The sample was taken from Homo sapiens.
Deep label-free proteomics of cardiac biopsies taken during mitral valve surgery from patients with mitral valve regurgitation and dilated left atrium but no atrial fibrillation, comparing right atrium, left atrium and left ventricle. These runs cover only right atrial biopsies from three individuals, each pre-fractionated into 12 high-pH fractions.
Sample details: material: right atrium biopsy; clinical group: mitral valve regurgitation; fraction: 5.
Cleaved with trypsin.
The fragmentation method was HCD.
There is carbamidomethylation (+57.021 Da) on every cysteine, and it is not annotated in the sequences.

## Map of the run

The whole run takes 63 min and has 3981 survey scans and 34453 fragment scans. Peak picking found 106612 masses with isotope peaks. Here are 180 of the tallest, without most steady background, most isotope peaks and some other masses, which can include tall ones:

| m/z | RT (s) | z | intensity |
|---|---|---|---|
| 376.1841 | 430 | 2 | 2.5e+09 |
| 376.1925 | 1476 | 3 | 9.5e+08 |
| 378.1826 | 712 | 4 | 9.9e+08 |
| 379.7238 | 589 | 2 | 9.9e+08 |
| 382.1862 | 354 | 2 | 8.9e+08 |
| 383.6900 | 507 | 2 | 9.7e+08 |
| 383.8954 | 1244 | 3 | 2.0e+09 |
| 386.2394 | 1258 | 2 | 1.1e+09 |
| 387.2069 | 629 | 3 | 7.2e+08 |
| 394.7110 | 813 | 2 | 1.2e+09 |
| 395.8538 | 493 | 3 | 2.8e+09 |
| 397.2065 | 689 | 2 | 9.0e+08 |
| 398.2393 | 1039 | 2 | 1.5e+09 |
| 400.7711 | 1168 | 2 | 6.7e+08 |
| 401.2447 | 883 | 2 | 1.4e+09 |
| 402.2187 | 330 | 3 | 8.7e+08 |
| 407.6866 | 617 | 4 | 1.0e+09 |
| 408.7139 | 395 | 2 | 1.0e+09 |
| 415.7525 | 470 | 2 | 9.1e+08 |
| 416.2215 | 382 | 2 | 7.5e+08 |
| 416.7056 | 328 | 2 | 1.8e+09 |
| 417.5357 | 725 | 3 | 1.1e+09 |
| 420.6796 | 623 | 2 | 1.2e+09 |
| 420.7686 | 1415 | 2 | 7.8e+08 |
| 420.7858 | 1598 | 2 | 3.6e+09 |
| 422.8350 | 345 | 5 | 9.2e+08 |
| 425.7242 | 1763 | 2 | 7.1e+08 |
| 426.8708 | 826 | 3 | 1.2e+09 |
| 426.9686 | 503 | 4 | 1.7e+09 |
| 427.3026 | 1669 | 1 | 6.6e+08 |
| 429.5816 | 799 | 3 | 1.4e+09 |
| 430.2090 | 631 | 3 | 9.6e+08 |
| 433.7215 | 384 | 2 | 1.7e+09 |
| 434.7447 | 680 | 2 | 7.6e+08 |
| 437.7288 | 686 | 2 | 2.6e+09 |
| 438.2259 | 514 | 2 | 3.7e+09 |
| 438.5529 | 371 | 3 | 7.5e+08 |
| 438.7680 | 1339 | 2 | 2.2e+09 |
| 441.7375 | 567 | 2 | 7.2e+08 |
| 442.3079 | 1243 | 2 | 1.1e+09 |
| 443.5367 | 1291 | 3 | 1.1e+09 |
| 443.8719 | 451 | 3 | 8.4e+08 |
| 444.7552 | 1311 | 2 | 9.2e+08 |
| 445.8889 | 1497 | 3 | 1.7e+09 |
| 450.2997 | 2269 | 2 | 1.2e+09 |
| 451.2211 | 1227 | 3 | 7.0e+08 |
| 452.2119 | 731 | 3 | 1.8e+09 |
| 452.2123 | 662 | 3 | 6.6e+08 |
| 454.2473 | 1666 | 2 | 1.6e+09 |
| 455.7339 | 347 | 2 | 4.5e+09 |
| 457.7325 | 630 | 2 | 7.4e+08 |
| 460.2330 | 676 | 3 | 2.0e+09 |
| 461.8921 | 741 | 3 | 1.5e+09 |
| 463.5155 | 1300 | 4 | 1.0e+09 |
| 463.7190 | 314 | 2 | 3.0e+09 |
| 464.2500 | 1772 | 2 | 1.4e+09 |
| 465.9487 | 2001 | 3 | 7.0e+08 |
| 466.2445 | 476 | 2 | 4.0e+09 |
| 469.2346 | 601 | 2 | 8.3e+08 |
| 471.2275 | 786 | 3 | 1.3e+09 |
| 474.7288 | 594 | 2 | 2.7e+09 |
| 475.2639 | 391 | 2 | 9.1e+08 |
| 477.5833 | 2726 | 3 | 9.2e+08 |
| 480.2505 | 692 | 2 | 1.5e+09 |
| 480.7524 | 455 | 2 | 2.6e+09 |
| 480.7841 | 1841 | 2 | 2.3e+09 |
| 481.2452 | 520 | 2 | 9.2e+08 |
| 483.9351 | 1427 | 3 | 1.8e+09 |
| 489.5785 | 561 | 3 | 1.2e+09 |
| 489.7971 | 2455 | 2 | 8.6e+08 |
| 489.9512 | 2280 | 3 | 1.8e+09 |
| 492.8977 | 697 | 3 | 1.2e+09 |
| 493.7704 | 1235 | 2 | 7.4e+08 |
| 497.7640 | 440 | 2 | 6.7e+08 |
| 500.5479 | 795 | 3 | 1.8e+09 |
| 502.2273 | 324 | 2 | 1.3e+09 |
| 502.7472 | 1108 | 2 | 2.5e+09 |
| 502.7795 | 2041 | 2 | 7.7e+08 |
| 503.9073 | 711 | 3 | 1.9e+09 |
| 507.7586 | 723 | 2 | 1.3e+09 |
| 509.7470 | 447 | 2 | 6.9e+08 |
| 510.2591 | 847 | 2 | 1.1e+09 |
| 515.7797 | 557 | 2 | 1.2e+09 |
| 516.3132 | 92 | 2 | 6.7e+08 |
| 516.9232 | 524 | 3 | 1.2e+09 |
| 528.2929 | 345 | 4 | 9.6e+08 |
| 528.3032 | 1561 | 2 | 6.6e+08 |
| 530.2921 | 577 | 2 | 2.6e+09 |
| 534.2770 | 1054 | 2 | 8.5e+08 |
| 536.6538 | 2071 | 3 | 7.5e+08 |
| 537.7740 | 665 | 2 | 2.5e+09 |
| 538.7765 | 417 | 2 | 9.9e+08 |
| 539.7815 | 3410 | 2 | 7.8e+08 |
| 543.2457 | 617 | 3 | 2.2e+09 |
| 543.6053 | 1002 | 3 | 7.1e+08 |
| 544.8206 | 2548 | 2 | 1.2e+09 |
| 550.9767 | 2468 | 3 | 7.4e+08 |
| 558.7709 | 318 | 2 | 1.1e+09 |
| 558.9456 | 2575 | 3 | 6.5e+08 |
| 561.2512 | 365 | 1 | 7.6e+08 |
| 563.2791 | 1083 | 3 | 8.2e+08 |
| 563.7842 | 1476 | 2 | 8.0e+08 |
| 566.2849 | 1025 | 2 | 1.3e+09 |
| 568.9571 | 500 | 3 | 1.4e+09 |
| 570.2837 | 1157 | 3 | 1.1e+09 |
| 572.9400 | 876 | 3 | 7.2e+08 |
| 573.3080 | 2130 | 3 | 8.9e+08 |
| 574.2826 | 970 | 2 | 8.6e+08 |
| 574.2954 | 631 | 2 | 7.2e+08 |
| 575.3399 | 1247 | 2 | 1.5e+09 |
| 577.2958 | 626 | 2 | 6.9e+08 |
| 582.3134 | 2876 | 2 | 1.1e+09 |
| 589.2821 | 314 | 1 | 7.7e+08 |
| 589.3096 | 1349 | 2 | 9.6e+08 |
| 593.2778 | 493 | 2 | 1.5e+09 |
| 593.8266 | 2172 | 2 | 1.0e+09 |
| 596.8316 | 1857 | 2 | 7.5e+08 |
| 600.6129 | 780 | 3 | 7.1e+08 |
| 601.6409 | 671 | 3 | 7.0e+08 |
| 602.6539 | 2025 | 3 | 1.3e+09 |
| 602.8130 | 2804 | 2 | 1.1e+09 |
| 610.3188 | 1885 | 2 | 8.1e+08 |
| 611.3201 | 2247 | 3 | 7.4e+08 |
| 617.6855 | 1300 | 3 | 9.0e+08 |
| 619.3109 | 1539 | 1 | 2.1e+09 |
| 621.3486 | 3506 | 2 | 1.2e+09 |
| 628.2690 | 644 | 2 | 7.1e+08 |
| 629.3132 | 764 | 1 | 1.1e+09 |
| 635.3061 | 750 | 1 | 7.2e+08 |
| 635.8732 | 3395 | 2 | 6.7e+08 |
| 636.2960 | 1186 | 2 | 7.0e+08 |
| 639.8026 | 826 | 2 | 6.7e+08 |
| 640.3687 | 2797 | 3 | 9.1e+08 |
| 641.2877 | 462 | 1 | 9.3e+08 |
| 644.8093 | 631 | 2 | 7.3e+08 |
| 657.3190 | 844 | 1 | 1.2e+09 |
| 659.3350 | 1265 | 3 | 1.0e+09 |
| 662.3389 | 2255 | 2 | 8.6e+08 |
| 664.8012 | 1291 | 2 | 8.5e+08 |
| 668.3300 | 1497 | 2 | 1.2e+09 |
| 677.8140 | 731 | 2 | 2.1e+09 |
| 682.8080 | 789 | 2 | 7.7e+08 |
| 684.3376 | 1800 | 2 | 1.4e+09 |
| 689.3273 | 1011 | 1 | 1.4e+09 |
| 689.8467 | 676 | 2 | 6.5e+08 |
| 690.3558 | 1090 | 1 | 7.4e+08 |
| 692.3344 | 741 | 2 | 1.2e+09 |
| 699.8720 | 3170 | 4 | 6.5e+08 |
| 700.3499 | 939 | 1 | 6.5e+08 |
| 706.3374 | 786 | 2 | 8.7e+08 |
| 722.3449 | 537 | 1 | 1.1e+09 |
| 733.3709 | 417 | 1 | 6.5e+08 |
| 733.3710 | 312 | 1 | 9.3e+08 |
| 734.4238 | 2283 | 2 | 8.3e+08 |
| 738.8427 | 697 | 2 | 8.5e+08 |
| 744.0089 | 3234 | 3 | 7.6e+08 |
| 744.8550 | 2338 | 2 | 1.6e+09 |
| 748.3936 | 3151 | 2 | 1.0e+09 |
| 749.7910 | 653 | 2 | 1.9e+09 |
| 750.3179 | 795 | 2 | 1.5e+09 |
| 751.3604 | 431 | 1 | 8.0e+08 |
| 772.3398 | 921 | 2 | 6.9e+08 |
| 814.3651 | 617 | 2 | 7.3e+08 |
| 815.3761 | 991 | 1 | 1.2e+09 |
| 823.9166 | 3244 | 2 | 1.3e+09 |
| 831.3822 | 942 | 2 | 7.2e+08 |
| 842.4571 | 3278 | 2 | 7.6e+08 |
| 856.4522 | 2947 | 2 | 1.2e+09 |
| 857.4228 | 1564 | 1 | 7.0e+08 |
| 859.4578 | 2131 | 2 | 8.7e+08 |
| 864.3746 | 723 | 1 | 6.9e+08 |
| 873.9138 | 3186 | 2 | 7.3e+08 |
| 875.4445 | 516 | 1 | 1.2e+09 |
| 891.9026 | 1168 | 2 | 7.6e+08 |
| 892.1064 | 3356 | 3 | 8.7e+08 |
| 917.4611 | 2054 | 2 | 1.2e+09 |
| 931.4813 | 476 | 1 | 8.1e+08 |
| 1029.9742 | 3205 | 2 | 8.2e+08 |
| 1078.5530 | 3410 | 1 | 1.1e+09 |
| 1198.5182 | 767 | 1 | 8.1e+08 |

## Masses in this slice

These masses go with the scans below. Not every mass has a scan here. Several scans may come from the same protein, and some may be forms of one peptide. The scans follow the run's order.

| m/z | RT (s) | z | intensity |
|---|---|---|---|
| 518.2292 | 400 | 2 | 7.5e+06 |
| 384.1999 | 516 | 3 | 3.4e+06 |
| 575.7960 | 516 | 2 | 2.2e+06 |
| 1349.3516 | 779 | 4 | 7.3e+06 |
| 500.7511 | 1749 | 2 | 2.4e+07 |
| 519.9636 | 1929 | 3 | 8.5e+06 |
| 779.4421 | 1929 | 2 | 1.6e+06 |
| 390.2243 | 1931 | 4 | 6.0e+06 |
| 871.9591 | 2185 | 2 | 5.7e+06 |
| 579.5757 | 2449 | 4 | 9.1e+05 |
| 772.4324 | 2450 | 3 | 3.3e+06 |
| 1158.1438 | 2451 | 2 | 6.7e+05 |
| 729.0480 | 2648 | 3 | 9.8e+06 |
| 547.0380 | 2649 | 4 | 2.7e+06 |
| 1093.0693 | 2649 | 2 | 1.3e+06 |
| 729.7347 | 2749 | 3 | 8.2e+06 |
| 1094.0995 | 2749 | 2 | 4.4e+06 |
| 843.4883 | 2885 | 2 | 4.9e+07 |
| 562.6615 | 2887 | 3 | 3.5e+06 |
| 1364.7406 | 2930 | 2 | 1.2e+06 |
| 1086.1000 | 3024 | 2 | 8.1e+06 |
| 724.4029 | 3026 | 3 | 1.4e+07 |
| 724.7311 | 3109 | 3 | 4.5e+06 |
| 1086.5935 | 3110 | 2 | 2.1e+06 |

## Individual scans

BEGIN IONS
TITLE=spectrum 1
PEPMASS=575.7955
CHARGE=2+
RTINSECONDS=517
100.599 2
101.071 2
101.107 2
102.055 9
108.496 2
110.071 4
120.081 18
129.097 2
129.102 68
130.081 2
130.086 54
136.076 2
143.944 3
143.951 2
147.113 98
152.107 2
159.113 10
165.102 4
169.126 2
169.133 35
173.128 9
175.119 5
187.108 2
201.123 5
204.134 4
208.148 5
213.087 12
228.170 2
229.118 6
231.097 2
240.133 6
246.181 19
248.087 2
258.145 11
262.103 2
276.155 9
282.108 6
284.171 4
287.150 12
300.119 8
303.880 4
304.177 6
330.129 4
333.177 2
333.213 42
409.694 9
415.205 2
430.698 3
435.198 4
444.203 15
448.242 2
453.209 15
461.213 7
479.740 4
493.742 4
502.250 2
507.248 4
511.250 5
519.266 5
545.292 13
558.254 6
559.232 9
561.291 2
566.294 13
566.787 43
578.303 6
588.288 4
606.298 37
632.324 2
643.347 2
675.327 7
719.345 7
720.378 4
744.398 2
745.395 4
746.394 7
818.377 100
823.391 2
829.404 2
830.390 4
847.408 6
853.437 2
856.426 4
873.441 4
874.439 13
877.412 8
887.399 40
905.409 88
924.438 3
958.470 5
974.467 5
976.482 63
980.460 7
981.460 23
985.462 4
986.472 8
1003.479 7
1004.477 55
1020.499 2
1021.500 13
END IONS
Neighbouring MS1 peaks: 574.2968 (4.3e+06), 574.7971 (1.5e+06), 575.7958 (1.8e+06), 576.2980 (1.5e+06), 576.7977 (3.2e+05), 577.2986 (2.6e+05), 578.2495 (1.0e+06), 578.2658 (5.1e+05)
Proposed peptide: FRQSSPDSVK
Assignment confidence: near certain
Other contenders: n/a
Matched peaks: 147.113 y1 | 246.181 y2 | 333.213 y3 | 448.242 y4 | 545.292 y5 | 632.324 y6 | 847.408 y8 | 304.177 b2 | 519.266 b4 | 606.298 b5 | 818.377 b7 | 409.694 b7 2+ | 905.409 b8 | 453.209 b8 2+ | 1004.477 b9 | 129.102 y1-H2O | 130.086 y1-NH3 | 228.170 y2-H2O | 829.404 y8-H2O | 830.390 y8-NH3 | 287.150 b2-NH3 | 415.205 b3-NH3 | 588.288 b5-H2O | 887.399 b8-H2O | 444.203 b8-H2O 2+ | 986.472 b9-H2O | 493.742 b9-H2O 2+ | 578.303 a5 | 877.412 a8 | 976.482 a9 | 566.787 precursor-H2O 2+ | 159.113 SV-CO internal | 187.108 SV internal | 213.087 PD internal | 282.108 SPD-H2O internal | 300.119 SPD internal | 101.071 imm Q | 101.107 imm K | 120.081 imm F

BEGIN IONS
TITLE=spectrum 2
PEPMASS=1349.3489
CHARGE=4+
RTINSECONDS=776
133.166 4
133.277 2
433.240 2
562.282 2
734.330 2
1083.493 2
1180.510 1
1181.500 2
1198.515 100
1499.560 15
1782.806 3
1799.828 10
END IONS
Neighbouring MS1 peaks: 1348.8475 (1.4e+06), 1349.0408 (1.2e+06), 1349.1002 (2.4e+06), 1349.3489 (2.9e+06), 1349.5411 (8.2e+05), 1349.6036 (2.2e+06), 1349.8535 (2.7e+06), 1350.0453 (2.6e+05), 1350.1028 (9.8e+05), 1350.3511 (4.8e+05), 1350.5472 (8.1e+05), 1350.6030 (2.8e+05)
Proposed peptide: unknown

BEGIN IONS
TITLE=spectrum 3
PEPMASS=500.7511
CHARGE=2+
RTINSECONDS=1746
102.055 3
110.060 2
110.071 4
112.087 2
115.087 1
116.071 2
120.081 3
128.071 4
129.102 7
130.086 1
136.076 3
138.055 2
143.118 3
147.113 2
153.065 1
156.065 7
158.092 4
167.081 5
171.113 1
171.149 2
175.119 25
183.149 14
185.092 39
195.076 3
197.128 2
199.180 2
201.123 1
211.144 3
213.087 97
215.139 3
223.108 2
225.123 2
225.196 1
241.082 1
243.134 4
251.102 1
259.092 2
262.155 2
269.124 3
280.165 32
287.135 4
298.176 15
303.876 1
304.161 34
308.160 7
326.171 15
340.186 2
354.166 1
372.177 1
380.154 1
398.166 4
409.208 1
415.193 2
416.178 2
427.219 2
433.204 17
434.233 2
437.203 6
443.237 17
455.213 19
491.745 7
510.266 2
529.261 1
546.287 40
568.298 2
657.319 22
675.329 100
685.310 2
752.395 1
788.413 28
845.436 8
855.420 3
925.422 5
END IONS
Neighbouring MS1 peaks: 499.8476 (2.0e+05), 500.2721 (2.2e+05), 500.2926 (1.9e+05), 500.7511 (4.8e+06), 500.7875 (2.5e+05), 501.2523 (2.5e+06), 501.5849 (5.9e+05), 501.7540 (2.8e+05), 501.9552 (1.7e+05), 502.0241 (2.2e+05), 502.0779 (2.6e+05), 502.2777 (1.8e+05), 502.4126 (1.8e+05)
Proposed peptide: PDEIIEER
Assignment confidence: likely
Other contenders: ELPN[Deamidated]IEER, long shot
The evidence is split between these peptides.
Matched peaks, assuming the first: 175.119 y1 | 304.161 y2 | 433.204 y3 | 546.287 y4 | 788.413 y6 | 213.087 b2 | 455.213 b4 | 568.298 b5 | 158.092 y1-NH3 | 287.135 y2-NH3 | 415.193 y3-H2O | 416.178 y3-NH3 | 529.261 y4-NH3 | 195.076 b2-H2O | 437.203 b4-H2O | 185.092 a2 | 427.219 a4 | 491.745 precursor-H2O 2+ | 215.139 EI-CO internal | 225.123 EI-H2O internal | 241.082 EE-H2O internal | 243.134 EI internal | 259.092 EE internal | 354.166 IEE-H2O internal | 372.177 IEE internal | 102.055 imm E | 112.087 imm R-NH3

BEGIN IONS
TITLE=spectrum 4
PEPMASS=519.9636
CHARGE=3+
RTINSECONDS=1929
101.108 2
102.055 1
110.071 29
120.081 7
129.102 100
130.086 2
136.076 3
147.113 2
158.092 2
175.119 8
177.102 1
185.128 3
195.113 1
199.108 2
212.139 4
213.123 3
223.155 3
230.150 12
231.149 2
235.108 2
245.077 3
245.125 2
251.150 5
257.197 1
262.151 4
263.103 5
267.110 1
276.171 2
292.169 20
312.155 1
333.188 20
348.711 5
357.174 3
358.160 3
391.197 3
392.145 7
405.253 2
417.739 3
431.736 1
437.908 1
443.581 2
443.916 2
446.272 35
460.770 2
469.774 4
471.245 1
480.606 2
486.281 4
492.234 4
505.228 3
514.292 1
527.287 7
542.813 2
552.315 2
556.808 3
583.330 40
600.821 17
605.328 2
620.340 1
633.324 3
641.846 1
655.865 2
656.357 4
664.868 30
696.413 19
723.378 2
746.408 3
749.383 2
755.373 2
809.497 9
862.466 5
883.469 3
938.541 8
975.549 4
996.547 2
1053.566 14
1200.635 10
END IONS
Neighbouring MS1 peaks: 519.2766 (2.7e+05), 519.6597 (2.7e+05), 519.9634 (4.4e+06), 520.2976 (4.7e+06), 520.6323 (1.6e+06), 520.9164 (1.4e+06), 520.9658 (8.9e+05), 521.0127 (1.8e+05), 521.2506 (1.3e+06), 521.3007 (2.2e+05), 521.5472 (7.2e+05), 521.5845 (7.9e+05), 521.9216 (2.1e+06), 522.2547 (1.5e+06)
Proposed peptide: TKKFDELLHLASR
Assignment confidence: near certain
Other contenders: n/a
Matched peaks: 175.119 y1 | 262.151 y2 | 333.188 y3 | 446.272 y4 | 583.330 y5 | 292.169 y5 2+ | 696.413 y6 | 348.711 y6 2+ | 809.497 y7 | 405.253 y7 2+ | 938.541 y8 | 469.774 y8 2+ | 1053.566 y9 | 527.287 y9 2+ | 1200.635 y10 | 600.821 y10 2+ | 664.868 y11 2+ | 443.581 y11 3+ | 486.281 y12 3+ | 230.150 b2 | 620.340 b5 | 749.383 b6 | 862.466 b7 | 431.736 b7 2+ | 975.549 b8 | 556.808 b9 2+ | 158.092 y1-NH3 | 245.125 y2-NH3 | 460.770 y8-H2O 2+ | 655.865 y11-H2O 2+ | 656.357 y11-NH3 2+ | 212.139 b2-H2O | 213.123 b2-NH3 | 514.292 precursor-NH3 3+ | 185.128 LA internal | 223.155 LH-CO internal | 235.108 FD-CO internal | 245.077 DE internal | 251.150 LH internal | 257.197 KK internal | 263.103 FD internal | 276.171 KF internal | 358.160 DEL internal | 391.197 KFD internal | 392.145 FDE internal | 471.245 DELL internal | 505.228 FDEL internal | 101.108 imm K | 102.055 imm E | 110.071 imm H | 120.081 imm F | 443.916 y11 3+ 13C

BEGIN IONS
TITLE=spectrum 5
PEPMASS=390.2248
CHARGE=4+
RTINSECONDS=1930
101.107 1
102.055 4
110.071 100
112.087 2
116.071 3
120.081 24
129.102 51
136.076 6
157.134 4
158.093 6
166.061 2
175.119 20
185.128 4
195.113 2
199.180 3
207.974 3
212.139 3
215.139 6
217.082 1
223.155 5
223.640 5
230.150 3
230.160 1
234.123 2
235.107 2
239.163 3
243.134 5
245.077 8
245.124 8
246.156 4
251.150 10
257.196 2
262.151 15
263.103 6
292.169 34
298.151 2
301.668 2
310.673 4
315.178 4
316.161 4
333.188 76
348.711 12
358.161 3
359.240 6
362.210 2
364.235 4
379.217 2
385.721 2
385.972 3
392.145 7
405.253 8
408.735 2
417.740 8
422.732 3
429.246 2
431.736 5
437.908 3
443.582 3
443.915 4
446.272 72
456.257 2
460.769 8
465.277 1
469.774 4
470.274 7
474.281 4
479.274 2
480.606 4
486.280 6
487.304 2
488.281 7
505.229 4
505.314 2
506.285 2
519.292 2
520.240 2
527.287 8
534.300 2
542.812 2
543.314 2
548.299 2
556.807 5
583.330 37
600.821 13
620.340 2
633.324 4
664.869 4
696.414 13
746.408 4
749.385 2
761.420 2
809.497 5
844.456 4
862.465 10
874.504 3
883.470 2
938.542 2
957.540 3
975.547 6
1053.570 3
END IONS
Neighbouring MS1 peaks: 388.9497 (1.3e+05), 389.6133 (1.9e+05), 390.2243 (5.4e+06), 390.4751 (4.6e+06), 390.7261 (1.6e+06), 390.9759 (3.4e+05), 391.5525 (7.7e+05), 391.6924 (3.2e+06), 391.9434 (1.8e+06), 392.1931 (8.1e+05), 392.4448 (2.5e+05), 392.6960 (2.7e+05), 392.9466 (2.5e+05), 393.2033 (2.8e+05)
The same neutral mass as scan 4, at another charge and at about the same time. The peaks in common include scan 4's y8, y8 2+, y9, y9 2+, y10 2+, y11 2+, y11 3+ and y12 3+.
Proposed peptide: TKKFDELLHLASR
Assignment confidence: near certain
Other contenders: n/a
Matched peaks: 175.119 y1 | 262.151 y2 | 333.188 y3 | 446.272 y4 | 223.640 y4 2+ | 583.330 y5 | 292.169 y5 2+ | 195.113 y5 3+ | 696.414 y6 | 348.711 y6 2+ | 809.497 y7 | 405.253 y7 2+ | 938.542 y8 | 469.774 y8 2+ | 1053.570 y9 | 527.287 y9 2+ | 600.821 y10 2+ | 664.869 y11 2+ | 443.582 y11 3+ | 486.280 y12 3+ | 230.150 b2 | 505.314 b4 | 620.340 b5 | 310.673 b5 2+ | 749.385 b6 | 862.465 b7 | 431.736 b7 2+ | 975.547 b8 | 488.281 b8 2+ | 556.807 b9 2+ | 158.093 y1-NH3 | 245.124 y2-NH3 | 315.178 y3-H2O | 316.161 y3-NH3 | 429.246 y4-NH3 | 460.769 y8-H2O 2+ | 212.139 b2-H2O | 487.304 b4-H2O | 301.668 b5-H2O 2+ | 844.456 b7-H2O | 422.732 b7-H2O 2+ | 957.540 b8-H2O | 479.274 b8-H2O 2+ | 548.299 b9-NH3 2+ | 385.721 precursor-H2O 4+ | 157.134 LA-CO internal | 185.128 LA internal | 215.139 EL-CO internal | 217.082 DE-CO internal | 223.155 LH-CO internal | 235.107 FD-CO internal | 243.134 EL internal | 245.077 DE internal | 251.150 LH internal | 257.196 KK internal | 263.103 FD internal | 358.161 DEL internal | 364.235 LLH internal | 392.145 FDE internal | 505.229 FDEL internal | 519.292 KKFD internal | 520.240 KFDE internal | 101.107 imm K | 102.055 imm E | 110.071 imm H | 112.087 imm R-NH3 | 120.081 imm F | 385.972 precursor-H2O 4+ 13C | 443.915 y11 3+ 13C

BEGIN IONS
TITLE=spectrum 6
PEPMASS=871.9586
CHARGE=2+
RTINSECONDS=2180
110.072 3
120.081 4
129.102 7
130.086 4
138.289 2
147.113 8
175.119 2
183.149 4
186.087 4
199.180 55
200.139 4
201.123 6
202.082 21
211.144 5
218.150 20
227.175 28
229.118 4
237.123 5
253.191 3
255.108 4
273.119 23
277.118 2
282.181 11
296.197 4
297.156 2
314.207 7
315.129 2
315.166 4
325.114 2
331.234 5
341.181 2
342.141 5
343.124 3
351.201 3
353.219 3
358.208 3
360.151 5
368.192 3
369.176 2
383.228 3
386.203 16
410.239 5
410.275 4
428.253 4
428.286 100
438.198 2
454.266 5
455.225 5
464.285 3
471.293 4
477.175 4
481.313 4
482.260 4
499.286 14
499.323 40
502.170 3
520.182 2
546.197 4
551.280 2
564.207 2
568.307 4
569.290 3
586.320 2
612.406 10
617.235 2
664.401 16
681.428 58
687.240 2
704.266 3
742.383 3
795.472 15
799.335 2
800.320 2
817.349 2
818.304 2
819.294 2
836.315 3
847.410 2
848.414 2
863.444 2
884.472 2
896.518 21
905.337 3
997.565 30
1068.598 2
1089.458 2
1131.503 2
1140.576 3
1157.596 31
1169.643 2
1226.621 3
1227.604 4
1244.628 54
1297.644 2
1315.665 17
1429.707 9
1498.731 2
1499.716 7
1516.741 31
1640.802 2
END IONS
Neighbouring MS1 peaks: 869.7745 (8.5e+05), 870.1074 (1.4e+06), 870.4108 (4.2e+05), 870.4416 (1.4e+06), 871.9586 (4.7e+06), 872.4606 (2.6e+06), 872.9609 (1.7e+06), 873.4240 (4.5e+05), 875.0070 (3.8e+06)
Proposed peptide: unidentified

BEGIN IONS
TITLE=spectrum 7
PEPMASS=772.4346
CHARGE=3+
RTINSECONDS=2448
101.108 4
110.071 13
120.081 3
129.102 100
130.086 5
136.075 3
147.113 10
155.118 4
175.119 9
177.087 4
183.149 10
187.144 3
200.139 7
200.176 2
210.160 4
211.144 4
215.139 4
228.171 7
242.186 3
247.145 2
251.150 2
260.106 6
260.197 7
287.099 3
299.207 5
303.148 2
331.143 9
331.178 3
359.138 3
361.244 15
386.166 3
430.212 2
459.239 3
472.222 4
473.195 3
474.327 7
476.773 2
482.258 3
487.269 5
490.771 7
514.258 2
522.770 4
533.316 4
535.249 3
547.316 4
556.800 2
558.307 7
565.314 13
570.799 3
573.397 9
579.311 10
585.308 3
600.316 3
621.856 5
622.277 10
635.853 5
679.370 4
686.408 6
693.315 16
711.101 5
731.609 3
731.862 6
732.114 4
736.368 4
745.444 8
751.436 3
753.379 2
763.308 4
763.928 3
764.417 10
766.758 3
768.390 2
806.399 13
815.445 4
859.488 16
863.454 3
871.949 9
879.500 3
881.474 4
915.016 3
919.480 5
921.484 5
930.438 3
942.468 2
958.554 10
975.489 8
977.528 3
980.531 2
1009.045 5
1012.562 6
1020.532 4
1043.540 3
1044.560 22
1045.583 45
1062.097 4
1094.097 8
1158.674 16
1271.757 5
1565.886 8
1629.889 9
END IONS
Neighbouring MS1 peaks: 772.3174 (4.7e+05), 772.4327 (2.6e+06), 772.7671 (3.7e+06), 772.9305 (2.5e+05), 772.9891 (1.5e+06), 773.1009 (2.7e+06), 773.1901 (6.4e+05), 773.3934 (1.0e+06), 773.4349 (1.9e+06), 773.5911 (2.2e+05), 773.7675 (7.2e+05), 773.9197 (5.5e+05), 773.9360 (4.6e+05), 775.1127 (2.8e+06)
Proposed peptide: KVAGMAKPNM[Oxidation]IISVNGDVITIK
Assignment confidence: near certain
Other contenders: n/a
Matched peaks: 147.113 y1 | 260.197 y2 | 361.244 y3 | 474.327 y4 | 573.397 y5 | 745.444 y7 | 859.488 y8 | 958.554 y9 | 1045.583 y10 | 1158.674 y11 | 1271.757 y12 | 1629.889 y15 | 815.445 y15 2+ | 879.500 y16 2+ | 915.016 y17 2+ | 980.531 y18 2+ | 1009.045 y19 2+ | 1044.560 y20 2+ | 1094.097 y21 2+ | 228.171 b2 | 299.207 b3 | 487.269 b5 | 558.307 b6 | 522.770 b10 2+ | 579.311 b11 2+ | 635.853 b12 2+ | 679.370 b13 2+ | 871.949 b17 2+ | 921.484 b18 2+ | 129.102 y1-H2O | 130.086 y1-NH3 | 242.186 y2-H2O | 1565.886 y15-CH4SO | 1012.562 y20-CH4SO 2+ | 1062.097 y21-CH4SO 2+ | 210.160 b2-H2O | 211.144 b2-NH3 | 514.258 b10-NH3 2+ | 570.799 b11-NH3 2+ | 101.108 a1 | 200.176 a2 | 766.758 precursor-NH3 3+ | 187.144 IT-CO internal | 200.139 AK internal | 215.139 IT internal | 260.106 AGM internal | 287.099 NGD internal | 331.143 AGMA internal | 331.178 MAK internal | 359.138 PNM[Oxidation] internal | 386.166 VNGD internal | 472.222 PNM[Oxidation]I internal | 585.308 PNM[Oxidation]II internal

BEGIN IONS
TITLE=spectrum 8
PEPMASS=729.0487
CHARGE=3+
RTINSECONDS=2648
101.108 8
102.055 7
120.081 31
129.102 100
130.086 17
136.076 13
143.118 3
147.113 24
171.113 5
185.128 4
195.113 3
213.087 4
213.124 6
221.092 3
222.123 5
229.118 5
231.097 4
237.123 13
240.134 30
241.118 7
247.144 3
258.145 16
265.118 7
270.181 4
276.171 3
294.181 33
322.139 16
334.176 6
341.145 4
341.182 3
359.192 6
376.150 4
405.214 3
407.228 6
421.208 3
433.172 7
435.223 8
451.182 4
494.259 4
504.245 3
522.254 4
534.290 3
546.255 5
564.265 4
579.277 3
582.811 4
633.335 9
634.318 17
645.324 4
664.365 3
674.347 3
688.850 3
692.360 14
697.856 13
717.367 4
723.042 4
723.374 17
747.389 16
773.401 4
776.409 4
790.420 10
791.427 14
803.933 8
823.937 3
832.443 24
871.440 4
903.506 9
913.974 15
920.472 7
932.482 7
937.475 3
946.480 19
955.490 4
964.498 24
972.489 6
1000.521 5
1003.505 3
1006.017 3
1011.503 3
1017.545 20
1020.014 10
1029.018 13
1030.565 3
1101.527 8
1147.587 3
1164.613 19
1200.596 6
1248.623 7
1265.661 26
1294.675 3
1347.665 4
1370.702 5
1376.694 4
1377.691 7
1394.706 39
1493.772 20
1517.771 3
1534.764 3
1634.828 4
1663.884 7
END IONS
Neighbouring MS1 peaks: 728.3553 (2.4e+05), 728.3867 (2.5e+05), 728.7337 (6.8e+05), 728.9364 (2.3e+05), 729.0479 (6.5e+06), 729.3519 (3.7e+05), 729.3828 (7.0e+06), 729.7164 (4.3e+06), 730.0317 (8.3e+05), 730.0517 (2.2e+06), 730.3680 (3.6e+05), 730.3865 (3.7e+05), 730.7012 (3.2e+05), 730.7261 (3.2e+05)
Proposed peptide: KETYGLVETFNLRPNEFK
Assignment confidence: near certain
Other contenders: n/a
Matched peaks: 147.113 y1 | 294.181 y2 | 634.318 y5 | 790.420 y6 | 903.506 y7 | 1017.545 y8 | 1164.613 y9 | 582.811 y9 2+ | 1265.661 y10 | 633.335 y10 2+ | 1394.706 y11 | 697.856 y11 2+ | 1493.772 y12 | 747.389 y12 2+ | 803.933 y13 2+ | 1663.884 y14 | 832.443 y14 2+ | 913.974 y15 2+ | 964.498 y16 2+ | 1029.018 y17 2+ | 258.145 b2 | 359.192 b3 | 522.254 b4 | 579.277 b5 | 692.360 b6 | 791.427 b7 | 920.472 b8 | 776.409 b13 2+ | 946.480 b16 2+ | 1020.014 b17 2+ | 129.102 y1-H2O | 130.086 y1-NH3 | 276.171 y2-H2O | 405.214 y3-H2O | 1000.521 y8-NH3 | 1147.587 y9-NH3 | 1376.694 y11-H2O | 688.850 y11-H2O 2+ | 823.937 y14-NH3 2+ | 955.490 y16-H2O 2+ | 240.134 b2-H2O | 241.118 b2-NH3 | 341.182 b3-H2O | 504.245 b4-H2O | 674.347 b6-H2O | 1003.505 b9-H2O | 1377.691 b12-H2O | 937.475 b16-H2O 2+ | 1011.503 b17-NH3 2+ | 101.108 a1 | 494.259 a4 | 664.365 a6 | 723.042 precursor-H2O 3+ | 723.374 precursor-NH3 3+ | 143.118 GL-CO internal | 171.113 GL internal | 213.087 ET-H2O internal | 221.092 YG internal | 229.118 VE internal | 231.097 ET internal | 237.123 TY-CO internal | 265.118 TY internal | 270.181 GLV internal | 322.139 TYG internal | 334.176 YGL internal | 341.145 PNE internal | 435.223 TYGL internal | 451.182 ETYG internal | 102.055 imm E | 120.081 imm F | 136.076 imm Y

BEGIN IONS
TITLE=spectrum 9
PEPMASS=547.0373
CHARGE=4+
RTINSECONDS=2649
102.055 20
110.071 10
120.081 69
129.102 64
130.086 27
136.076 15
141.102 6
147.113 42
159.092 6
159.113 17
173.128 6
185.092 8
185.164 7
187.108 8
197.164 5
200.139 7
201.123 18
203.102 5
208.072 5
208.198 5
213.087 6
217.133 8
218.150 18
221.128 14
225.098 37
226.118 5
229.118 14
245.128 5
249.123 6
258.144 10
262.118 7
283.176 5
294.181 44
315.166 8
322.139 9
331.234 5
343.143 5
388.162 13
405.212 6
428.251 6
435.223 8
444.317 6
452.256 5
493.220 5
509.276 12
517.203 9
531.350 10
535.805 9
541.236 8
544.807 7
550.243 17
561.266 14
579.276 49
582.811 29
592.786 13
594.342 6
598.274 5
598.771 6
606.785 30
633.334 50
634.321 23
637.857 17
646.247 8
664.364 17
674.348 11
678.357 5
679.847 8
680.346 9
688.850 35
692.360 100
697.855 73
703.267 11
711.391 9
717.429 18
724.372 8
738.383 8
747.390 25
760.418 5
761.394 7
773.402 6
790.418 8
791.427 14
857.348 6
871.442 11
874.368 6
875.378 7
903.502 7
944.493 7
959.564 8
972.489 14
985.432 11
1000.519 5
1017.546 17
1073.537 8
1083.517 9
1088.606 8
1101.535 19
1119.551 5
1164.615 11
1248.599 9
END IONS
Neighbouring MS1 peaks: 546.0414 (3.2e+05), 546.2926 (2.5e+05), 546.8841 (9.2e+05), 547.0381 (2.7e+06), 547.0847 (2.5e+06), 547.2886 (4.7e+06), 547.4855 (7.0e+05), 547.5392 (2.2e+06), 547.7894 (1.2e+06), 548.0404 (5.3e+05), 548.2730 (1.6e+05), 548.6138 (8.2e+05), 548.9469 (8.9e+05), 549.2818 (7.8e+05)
Same neutral mass as scan 8, at another charge and at about the same time. Shared peaks include that scan's y6, y7, y8, y9, y9 2+, y10 2+, y11 2+ and y12 2+.
Proposed peptide: KETYGLVETFNLRPNEFK
Assignment confidence: near certain
Other contenders: n/a
Matched peaks: 147.113 y1 | 294.181 y2 | 634.321 y5 | 790.418 y6 | 903.502 y7 | 452.256 y7 2+ | 1017.546 y8 | 509.276 y8 2+ | 1164.615 y9 | 582.811 y9 2+ | 633.334 y10 2+ | 697.855 y11 2+ | 747.390 y12 2+ | 258.144 b2 | 579.276 b5 | 692.360 b6 | 791.427 b7 | 680.346 b17 3+ | 129.102 y1-H2O | 130.086 y1-NH3 | 405.212 y3-H2O | 1000.519 y8-NH3 | 688.850 y11-H2O 2+ | 738.383 y12-H2O 2+ | 561.266 b5-H2O | 674.348 b6-H2O | 664.364 a6 | 201.123 VE-CO internal | 221.128 TF-CO internal | 229.118 VE internal | 249.123 TF internal | 262.118 FN internal | 322.139 TYG internal | 435.223 TYGL internal | 102.055 imm E | 120.081 imm F | 136.076 imm Y

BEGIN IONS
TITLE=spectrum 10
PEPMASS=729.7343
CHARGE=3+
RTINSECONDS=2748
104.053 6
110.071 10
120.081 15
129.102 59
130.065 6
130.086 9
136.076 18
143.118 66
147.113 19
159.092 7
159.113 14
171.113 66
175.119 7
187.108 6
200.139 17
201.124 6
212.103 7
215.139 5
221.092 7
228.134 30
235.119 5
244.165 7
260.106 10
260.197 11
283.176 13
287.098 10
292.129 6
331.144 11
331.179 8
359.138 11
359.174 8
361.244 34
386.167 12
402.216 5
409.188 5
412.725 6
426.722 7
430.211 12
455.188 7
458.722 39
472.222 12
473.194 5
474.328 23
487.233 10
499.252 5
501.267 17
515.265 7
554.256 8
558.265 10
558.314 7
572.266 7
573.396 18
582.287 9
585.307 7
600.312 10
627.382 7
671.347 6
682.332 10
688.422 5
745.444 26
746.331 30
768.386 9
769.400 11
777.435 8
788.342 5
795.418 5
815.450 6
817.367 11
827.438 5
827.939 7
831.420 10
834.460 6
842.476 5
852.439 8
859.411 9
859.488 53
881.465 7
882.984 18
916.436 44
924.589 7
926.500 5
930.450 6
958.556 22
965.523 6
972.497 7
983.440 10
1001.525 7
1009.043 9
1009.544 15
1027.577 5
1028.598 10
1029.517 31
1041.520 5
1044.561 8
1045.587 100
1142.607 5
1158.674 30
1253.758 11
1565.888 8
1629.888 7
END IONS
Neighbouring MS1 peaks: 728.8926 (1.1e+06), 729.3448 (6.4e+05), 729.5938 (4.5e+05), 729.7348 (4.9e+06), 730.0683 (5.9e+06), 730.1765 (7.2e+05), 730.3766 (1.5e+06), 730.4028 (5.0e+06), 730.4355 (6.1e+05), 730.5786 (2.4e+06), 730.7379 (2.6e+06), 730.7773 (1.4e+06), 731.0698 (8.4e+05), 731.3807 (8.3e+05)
Compared with scan 7, this peptide measures about 128.10 Da lighter. Shared peaks include scan 7's y8, y9, y10, y11, y15, y15 2+, y19 2+ and y20 2+. Moved by the same mass, divided by the ion's charge: scan 7's b3 to 171.113 (b2 here), b5 to 359.174 (b4 here), b6 to 430.211 (b5 here), b10 2+ to 458.722 (b9 2+ here), b11 2+ to 515.265 (b10 2+ here).
Proposed peptide: VAGMAKPNM[Oxidation]IISVNGDVITIK
Assignment confidence: near certain
Other contenders: n/a
Matched peaks: 147.113 y1 | 260.197 y2 | 361.244 y3 | 474.328 y4 | 573.396 y5 | 688.422 y6 | 745.444 y7 | 859.488 y8 | 958.556 y9 | 1045.587 y10 | 1158.674 y11 | 1629.888 y15 | 815.450 y15 2+ | 1009.043 y19 2+ | 1044.561 y20 2+ | 171.113 b2 | 228.134 b3 | 359.174 b4 | 430.211 b5 | 769.400 b8 | 916.436 b9 | 458.722 b9 2+ | 1029.517 b10 | 515.265 b10 2+ | 1142.607 b11 | 129.102 y1-H2O | 130.086 y1-NH3 | 1027.577 y10-H2O | 627.382 y12-H2O 2+ | 1565.888 y15-CH4SO | 852.439 b9-CH4SO | 965.523 b10-CH4SO | 143.118 a2 | 200.139 a3 | 331.179 a4 | 402.216 a5 | 1001.525 a10 | 159.113 SV-CO internal | 187.108 SV internal | 201.124 IS internal | 212.103 PN internal | 215.139 IT internal | 260.106 AGM internal | 287.098 NGD internal | 331.144 AGMA internal | 359.138 PNM[Oxidation] internal | 386.167 VNGD internal | 472.222 PNM[Oxidation]I internal | 487.233 KPNM[Oxidation] internal | 585.307 PNM[Oxidation]II internal | 104.053 imm M | 1009.544 y19 2+ 13C

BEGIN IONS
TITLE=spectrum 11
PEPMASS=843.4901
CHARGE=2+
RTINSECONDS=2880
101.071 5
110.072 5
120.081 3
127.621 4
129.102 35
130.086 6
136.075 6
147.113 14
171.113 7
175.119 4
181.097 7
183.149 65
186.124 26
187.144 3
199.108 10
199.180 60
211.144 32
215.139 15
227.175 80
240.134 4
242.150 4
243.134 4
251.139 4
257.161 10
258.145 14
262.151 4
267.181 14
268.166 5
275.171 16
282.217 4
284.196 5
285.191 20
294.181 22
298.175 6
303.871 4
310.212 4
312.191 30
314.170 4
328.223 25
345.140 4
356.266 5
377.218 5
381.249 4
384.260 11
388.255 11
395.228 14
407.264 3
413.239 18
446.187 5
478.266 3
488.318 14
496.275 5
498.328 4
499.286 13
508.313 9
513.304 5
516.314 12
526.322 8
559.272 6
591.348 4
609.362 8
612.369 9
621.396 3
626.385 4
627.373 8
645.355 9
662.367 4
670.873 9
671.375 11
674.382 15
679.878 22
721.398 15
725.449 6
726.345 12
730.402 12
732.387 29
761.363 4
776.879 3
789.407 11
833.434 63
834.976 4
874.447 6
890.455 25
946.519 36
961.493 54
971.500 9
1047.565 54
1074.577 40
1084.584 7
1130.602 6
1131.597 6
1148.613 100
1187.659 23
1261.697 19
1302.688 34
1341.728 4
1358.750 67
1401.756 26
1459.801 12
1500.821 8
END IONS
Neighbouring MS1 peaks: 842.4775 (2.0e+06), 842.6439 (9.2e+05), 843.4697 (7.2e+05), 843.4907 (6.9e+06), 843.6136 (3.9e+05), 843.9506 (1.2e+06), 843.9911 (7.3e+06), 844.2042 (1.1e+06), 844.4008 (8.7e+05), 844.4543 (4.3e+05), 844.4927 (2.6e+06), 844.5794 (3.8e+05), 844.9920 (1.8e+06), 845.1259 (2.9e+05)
Proposed peptide: LLTPITTLTSEQIQK
Assignment confidence: near certain
Other contenders: n/a
Matched peaks: 147.113 y1 | 275.171 y2 | 388.255 y3 | 516.314 y4 | 645.355 y5 | 732.387 y6 | 833.434 y7 | 946.519 y8 | 1047.565 y9 | 1148.613 y10 | 1261.697 y11 | 1358.750 y12 | 679.878 y12 2+ | 1459.801 y13 | 730.402 y13 2+ | 227.175 b2 | 328.223 b3 | 129.102 y1-H2O | 130.086 y1-NH3 | 257.161 y2-H2O | 258.145 y2-NH3 | 499.286 y4-NH3 | 1130.602 y10-H2O | 1131.597 y10-NH3 | 1341.728 y12-NH3 | 670.873 y12-H2O 2+ | 721.398 y13-H2O 2+ | 310.212 b3-H2O | 407.264 b4-H2O | 621.396 b6-H2O | 199.180 a2 | 834.976 precursor-NH3 2+ | 171.113 TP-CO internal | 181.097 TP-H2O internal | 183.149 PI-CO internal | 187.144 LT-CO internal | 199.108 TP internal | 211.144 PI internal | 215.139 LT internal | 242.150 QI internal | 294.181 LTP-H2O internal | 312.191 LTP internal | 345.140 SEQ internal | 413.239 TPIT internal | 446.187 TSEQ internal | 526.322 PITTL internal | 627.373 PITTLT internal | 101.071 imm Q | 671.375 y12-H2O 2+ 13C

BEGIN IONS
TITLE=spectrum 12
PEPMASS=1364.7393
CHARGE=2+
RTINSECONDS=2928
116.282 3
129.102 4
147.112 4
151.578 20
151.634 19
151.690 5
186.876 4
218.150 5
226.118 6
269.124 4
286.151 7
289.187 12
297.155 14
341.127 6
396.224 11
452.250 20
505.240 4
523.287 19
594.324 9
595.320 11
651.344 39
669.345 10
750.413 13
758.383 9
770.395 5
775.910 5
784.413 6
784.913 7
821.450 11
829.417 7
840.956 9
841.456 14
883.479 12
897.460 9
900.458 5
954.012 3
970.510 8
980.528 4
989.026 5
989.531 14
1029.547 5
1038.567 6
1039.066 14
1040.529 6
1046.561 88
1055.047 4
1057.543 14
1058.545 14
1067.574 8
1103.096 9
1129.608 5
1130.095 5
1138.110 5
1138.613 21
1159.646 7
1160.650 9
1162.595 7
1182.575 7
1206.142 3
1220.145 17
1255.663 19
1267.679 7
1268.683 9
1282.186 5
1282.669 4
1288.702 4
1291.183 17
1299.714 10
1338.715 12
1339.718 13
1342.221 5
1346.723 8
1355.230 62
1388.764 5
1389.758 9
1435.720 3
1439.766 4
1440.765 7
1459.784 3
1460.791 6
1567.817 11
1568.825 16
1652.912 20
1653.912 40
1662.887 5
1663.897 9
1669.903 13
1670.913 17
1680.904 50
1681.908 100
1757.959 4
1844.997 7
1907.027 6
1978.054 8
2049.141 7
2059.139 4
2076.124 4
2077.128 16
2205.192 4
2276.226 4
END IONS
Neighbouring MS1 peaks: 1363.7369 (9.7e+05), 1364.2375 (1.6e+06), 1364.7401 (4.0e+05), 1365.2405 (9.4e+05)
Proposed peptide: ERHFVTISSPLATQ[Deamidated]IPQAVGAAYAAK with an M+1 precursor
Assignment confidence: very likely
Other contenders: n/a
Matched peaks: 147.112 y1 | 218.150 y2 | 289.187 y3 | 452.250 y4 | 523.287 y5 | 594.324 y6 | 651.344 y7 | 750.413 y8 | 821.450 y9 | 1046.561 y11 | 1159.646 y12 | 1288.702 y13 | 1389.758 y14 | 1460.791 y15 | 1670.913 y17 | 1757.959 y18 | 1844.997 y19 | 2059.139 y21 | 1299.714 y25 2+ | 286.151 b2 | 669.345 b5 | 770.395 b6 | 883.479 b7 | 970.510 b8 | 1057.543 b9 | 1267.679 b11 | 1338.715 b12 | 1439.766 b13 | 1568.825 b14 | 784.913 b14 2+ | 1681.908 b15 | 841.456 b15 2+ | 1907.027 b17 | 954.012 b17 2+ | 1978.054 b18 | 989.531 b18 2+ | 2077.128 b19 | 1039.066 b19 2+ | 1067.574 b20 2+ | 2205.192 b21 | 1103.096 b21 2+ | 2276.226 b22 | 1138.613 b22 2+ | 1220.145 b23 2+ | 1255.663 b24 2+ | 1291.183 b25 2+ | 129.102 y1-H2O | 1029.547 y11-NH3 | 1652.912 y17-H2O | 1653.912 y17-NH3 | 269.124 b2-NH3 | 1040.529 b9-NH3 | 775.910 b14-H2O 2+ | 1663.897 b15-H2O | 980.528 b18-H2O 2+ | 1058.545 b20-H2O 2+ | 1129.608 b22-H2O 2+ | 1130.095 b22-NH3 2+ | 1282.186 b25-H2O 2+ | 1282.669 b25-NH3 2+ | 1355.230 precursor-H2O 2+ | 226.118 PQ internal | 297.155 PQA internal | 396.224 PQAV internal | 1160.650 y12 13C | 1268.683 b11 13C | 1339.718 b12 13C | 1440.765 b13 13C

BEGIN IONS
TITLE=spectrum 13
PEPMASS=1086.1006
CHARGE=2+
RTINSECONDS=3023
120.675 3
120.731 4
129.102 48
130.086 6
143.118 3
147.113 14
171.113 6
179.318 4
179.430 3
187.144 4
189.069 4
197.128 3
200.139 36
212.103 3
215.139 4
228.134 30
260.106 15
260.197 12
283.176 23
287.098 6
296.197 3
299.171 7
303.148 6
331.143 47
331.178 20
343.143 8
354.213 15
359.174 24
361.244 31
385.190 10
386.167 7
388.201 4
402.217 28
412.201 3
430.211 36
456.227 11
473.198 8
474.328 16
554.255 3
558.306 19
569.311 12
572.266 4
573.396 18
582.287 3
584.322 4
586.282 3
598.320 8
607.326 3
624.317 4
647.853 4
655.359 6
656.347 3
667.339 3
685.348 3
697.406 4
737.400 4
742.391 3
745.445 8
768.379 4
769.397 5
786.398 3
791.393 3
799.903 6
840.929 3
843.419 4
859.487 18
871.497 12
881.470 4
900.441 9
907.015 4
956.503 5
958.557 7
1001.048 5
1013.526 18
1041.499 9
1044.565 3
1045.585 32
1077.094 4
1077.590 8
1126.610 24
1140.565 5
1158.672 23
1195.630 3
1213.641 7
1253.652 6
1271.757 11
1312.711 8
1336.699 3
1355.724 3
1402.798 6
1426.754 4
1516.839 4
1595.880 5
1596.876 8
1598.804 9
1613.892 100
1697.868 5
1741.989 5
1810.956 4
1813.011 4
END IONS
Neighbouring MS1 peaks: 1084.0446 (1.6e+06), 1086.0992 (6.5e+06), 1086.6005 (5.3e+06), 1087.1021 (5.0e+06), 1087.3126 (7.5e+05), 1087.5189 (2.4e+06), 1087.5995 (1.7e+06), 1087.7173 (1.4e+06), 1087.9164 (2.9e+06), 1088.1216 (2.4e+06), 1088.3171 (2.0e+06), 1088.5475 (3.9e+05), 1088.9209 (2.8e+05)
Relative to scan 10, this peptide measures about 15.99 Da lighter. The peaks in common include scan 10's y3, y4, y5, y7, y8, y9, y10 and y11. Shifted by that mass, divided by the ion's charge: that scan's b9 to 900.441, b10 to 1013.526, b11 to 1126.610, y15 to 1613.892, y19 2+ to 1001.048.
Proposed peptide: VAGMAKPNMIISVNGDVITIK
Assignment confidence: near certain
Other contenders: n/a
Matched peaks: 147.113 y1 | 260.197 y2 | 361.244 y3 | 474.328 y4 | 573.396 y5 | 745.445 y7 | 859.487 y8 | 958.557 y9 | 1045.585 y10 | 1158.672 y11 | 1271.757 y12 | 1402.798 y13 | 1516.839 y14 | 1613.892 y15 | 1741.989 y16 | 871.497 y16 2+ | 1813.011 y17 | 907.015 y17 2+ | 1001.048 y19 2+ | 171.113 b2 | 228.134 b3 | 359.174 b4 | 430.211 b5 | 558.306 b6 | 655.359 b7 | 769.397 b8 | 900.441 b9 | 1013.526 b10 | 1126.610 b11 | 1213.641 b12 | 607.326 b12 2+ | 1312.711 b13 | 1426.754 b14 | 742.391 b15 2+ | 1598.804 b16 | 799.903 b16 2+ | 1697.868 b17 | 1810.956 b18 | 956.503 b19 2+ | 129.102 y1-H2O | 130.086 y1-NH3 | 1595.880 y15-H2O | 1596.876 y15-NH3 | 412.201 b5-H2O | 1195.630 b12-H2O | 598.320 b12-H2O 2+ | 647.853 b13-H2O 2+ | 791.393 b16-NH3 2+ | 840.929 b17-NH3 2+ | 143.118 a2 | 200.139 a3 | 331.178 a4 | 402.217 a5 | 1077.094 precursor-H2O 2+ | 1077.590 precursor-NH3 2+ | 187.144 IT-CO internal | 189.069 GM internal | 197.128 IT-H2O internal | 212.103 PN internal | 215.139 IT internal | 260.106 AGM internal | 287.098 NGD internal | 331.143 AGMA internal | 343.143 PNM internal | 386.167 VNGD internal | 388.201 GMAK internal | 456.227 PNMI internal | 569.311 PNMII internal | 656.347 PNMIIS internal

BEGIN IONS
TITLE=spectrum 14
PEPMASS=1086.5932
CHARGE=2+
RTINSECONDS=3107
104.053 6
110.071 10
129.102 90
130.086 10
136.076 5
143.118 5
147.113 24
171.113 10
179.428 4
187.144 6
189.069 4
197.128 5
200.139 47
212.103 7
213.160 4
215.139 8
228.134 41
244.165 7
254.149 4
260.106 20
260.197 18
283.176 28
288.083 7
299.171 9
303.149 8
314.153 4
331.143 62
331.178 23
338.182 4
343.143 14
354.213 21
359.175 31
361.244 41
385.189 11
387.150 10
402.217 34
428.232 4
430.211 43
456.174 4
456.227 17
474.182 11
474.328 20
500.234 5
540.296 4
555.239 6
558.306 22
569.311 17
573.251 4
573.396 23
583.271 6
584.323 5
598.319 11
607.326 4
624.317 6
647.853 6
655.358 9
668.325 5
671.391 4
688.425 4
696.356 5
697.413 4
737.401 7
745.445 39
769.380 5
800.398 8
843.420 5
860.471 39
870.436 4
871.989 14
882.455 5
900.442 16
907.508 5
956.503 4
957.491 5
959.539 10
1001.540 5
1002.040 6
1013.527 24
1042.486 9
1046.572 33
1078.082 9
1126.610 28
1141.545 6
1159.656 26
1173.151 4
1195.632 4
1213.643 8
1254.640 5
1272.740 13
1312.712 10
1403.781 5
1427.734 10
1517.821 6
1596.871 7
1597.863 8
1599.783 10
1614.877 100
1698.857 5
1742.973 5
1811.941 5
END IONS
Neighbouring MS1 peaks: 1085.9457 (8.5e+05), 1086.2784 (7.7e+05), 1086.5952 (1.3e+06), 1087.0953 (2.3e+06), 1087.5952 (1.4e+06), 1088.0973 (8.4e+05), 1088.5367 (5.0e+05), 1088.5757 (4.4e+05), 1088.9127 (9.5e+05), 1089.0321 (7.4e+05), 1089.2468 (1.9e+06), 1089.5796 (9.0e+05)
Compared with scan 13, the neutral mass is about 0.99 Da heavier. Shared peaks include that scan's b12 2+, b13, y1, y2, y3, y4, y5 and y7. Moved by the same mass, divided by the ion's charge: that scan's b14 to 1427.734, b16 to 1599.783, b16 2+ to 800.398, b17 to 1698.857, b18 to 1811.941.
Proposed peptide: VAGMAKPNMIISVN[Deamidated]GDVITIK
Assignment confidence: near certain
Other contenders: n/a
Matched peaks: 147.113 y1 | 260.197 y2 | 361.244 y3 | 474.328 y4 | 573.396 y5 | 688.425 y6 | 745.445 y7 | 860.471 y8 | 959.539 y9 | 1046.572 y10 | 1159.656 y11 | 1272.740 y12 | 1403.781 y13 | 1517.821 y14 | 1614.877 y15 | 1742.973 y16 | 871.989 y16 2+ | 907.508 y17 2+ | 1001.540 y19 2+ | 171.113 b2 | 228.134 b3 | 359.175 b4 | 430.211 b5 | 558.306 b6 | 655.358 b7 | 900.442 b9 | 1013.527 b10 | 1126.610 b11 | 1213.643 b12 | 607.326 b12 2+ | 1312.712 b13 | 1427.734 b14 | 1599.783 b16 | 800.398 b16 2+ | 1698.857 b17 | 1811.941 b18 | 129.102 y1-H2O | 130.086 y1-NH3 | 671.391 y6-NH3 | 1596.871 y15-H2O | 1597.863 y15-NH3 | 540.296 b6-H2O | 1195.632 b12-H2O | 598.319 b12-H2O 2+ | 647.853 b13-H2O 2+ | 143.118 a2 | 200.139 a3 | 331.178 a4 | 402.217 a5 | 1078.082 precursor-NH3 2+ | 187.144 IT-CO internal | 189.069 GM internal | 197.128 IT-H2O internal | 212.103 PN internal | 213.160 VI internal | 215.139 IT internal | 260.106 AGM internal | 288.083 N[Deamidated]GD internal | 331.143 AGMA internal | 343.143 PNM internal | 387.150 VN[Deamidated]GD internal | 428.232 MAKP internal | 456.227 PNMI internal | 569.311 PNMII internal | 104.053 imm M | 1002.040 y19 2+ 13C

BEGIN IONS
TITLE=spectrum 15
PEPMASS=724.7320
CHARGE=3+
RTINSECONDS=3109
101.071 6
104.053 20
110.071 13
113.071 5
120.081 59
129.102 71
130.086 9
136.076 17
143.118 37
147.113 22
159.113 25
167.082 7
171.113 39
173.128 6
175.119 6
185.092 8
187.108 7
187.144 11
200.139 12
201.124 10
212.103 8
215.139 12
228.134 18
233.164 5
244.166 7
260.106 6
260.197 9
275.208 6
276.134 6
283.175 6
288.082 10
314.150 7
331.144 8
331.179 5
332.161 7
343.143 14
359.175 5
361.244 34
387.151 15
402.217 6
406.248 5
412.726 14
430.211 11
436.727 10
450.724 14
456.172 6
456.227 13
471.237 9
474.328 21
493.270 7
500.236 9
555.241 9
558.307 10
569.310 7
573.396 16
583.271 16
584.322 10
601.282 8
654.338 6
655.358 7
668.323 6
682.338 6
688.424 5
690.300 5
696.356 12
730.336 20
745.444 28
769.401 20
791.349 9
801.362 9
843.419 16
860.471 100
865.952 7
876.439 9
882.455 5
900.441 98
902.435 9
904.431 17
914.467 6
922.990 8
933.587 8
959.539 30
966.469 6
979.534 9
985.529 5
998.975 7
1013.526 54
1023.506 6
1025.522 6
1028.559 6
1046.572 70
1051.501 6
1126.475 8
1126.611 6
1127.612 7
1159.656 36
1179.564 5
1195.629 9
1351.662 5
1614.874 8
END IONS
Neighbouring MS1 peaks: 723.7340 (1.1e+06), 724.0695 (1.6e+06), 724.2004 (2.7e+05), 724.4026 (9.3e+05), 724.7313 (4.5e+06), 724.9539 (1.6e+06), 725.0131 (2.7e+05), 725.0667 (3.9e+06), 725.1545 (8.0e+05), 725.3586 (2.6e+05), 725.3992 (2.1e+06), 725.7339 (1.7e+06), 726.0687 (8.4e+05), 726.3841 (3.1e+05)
Same neutral mass as scan 14, in a different charge state and at about the same time. The peaks in common include that scan's y5, y6, y7, y8, y9, y10, y11 and y15.
Proposed peptide: VAGMAKPNMIISVN[Deamidated]GDVITIK
Assignment confidence: near certain
Other contenders: n/a
Matched peaks: 147.113 y1 | 260.197 y2 | 361.244 y3 | 474.328 y4 | 573.396 y5 | 688.424 y6 | 745.444 y7 | 860.471 y8 | 959.539 y9 | 1046.572 y10 | 1159.656 y11 | 1614.874 y15 | 171.113 b2 | 228.134 b3 | 359.175 b4 | 430.211 b5 | 558.307 b6 | 655.358 b7 | 769.401 b8 | 900.441 b9 | 450.724 b9 2+ | 1013.526 b10 | 1126.611 b11 | 129.102 y1-H2O | 130.086 y1-NH3 | 1028.559 y10-H2O | 1195.629 b12-H2O | 143.118 a2 | 200.139 a3 | 331.179 a4 | 402.217 a5 | 985.529 a10 | 159.113 SV-CO internal | 173.128 IS-CO internal | 187.108 SV internal | 187.144 IT-CO internal | 201.124 IS internal | 212.103 PN internal | 215.139 IT internal | 260.106 AGM internal | 288.082 N[Deamidated]GD internal | 331.144 AGMA internal | 343.143 PNM internal | 387.151 VN[Deamidated]GD internal | 456.227 PNMI internal | 471.237 KPNM internal | 569.310 PNMII internal | 104.053 imm M | 1127.612 b11 13C

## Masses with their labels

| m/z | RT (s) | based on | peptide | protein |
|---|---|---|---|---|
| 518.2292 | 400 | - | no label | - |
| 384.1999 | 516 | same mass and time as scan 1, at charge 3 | FRQSSPDSVK | COL6A3 |
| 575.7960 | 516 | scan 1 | FRQSSPDSVK | COL6A3 |
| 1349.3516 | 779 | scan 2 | no label | - |
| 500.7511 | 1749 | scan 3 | PDEIIEER (uncertain) | - |
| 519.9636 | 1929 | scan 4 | TKKFDELLHLASR | PANK4 |
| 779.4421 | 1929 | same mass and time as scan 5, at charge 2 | TKKFDELLHLASR | PANK4 |
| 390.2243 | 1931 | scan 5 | TKKFDELLHLASR | PANK4 |
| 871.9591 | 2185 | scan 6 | no label | - |
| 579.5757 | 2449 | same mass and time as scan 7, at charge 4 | KVAGMAKPNM[Oxidation]IISVNGDVITIK | FABP4 |
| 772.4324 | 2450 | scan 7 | KVAGMAKPNM[Oxidation]IISVNGDVITIK | FABP4 |
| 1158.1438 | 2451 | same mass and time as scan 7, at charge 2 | KVAGMAKPNM[Oxidation]IISVNGDVITIK | FABP4 |
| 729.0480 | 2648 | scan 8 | KETYGLVETFNLRPNEFK | ATPAF1 |
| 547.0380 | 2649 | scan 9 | KETYGLVETFNLRPNEFK | ATPAF1 |
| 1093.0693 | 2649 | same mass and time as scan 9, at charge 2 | KETYGLVETFNLRPNEFK | ATPAF1 |
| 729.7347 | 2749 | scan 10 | VAGMAKPNM[Oxidation]IISVNGDVITIK | FABP4 |
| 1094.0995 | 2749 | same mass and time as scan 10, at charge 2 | VAGMAKPNM[Oxidation]IISVNGDVITIK | FABP4 |
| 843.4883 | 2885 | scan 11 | LLTPITTLTSEQIQK | COL6A3 |
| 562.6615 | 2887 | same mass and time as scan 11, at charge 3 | LLTPITTLTSEQIQK | COL6A3 |
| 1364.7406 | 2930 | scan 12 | ERHFVTISSPLATQ[Deamidated]IPQAVGAAYAAK with an M+1 precursor | BCKDHA |
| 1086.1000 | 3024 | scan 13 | VAGMAKPNMIISVNGDVITIK | FABP4 |
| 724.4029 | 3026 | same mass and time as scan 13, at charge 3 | VAGMAKPNMIISVNGDVITIK | FABP4 |
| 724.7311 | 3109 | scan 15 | VAGMAKPNMIISVN[Deamidated]GDVITIK | FABP4 |
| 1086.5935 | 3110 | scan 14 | VAGMAKPNMIISVN[Deamidated]GDVITIK | FABP4 |

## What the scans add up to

- Scans 1 and 11: 2 peptides of Collagen alpha-3(VI) chain (COL6A3, P12111). These scans cover residues 1404-1418 and 1937-1946 of its 3177 residues.
- Scans 7, 10, 13, 14 and 15: 2 peptides of Fatty acid-binding protein, adipocyte (FABP4, P15090). These scans cover residues 32-53 of its 132 residues.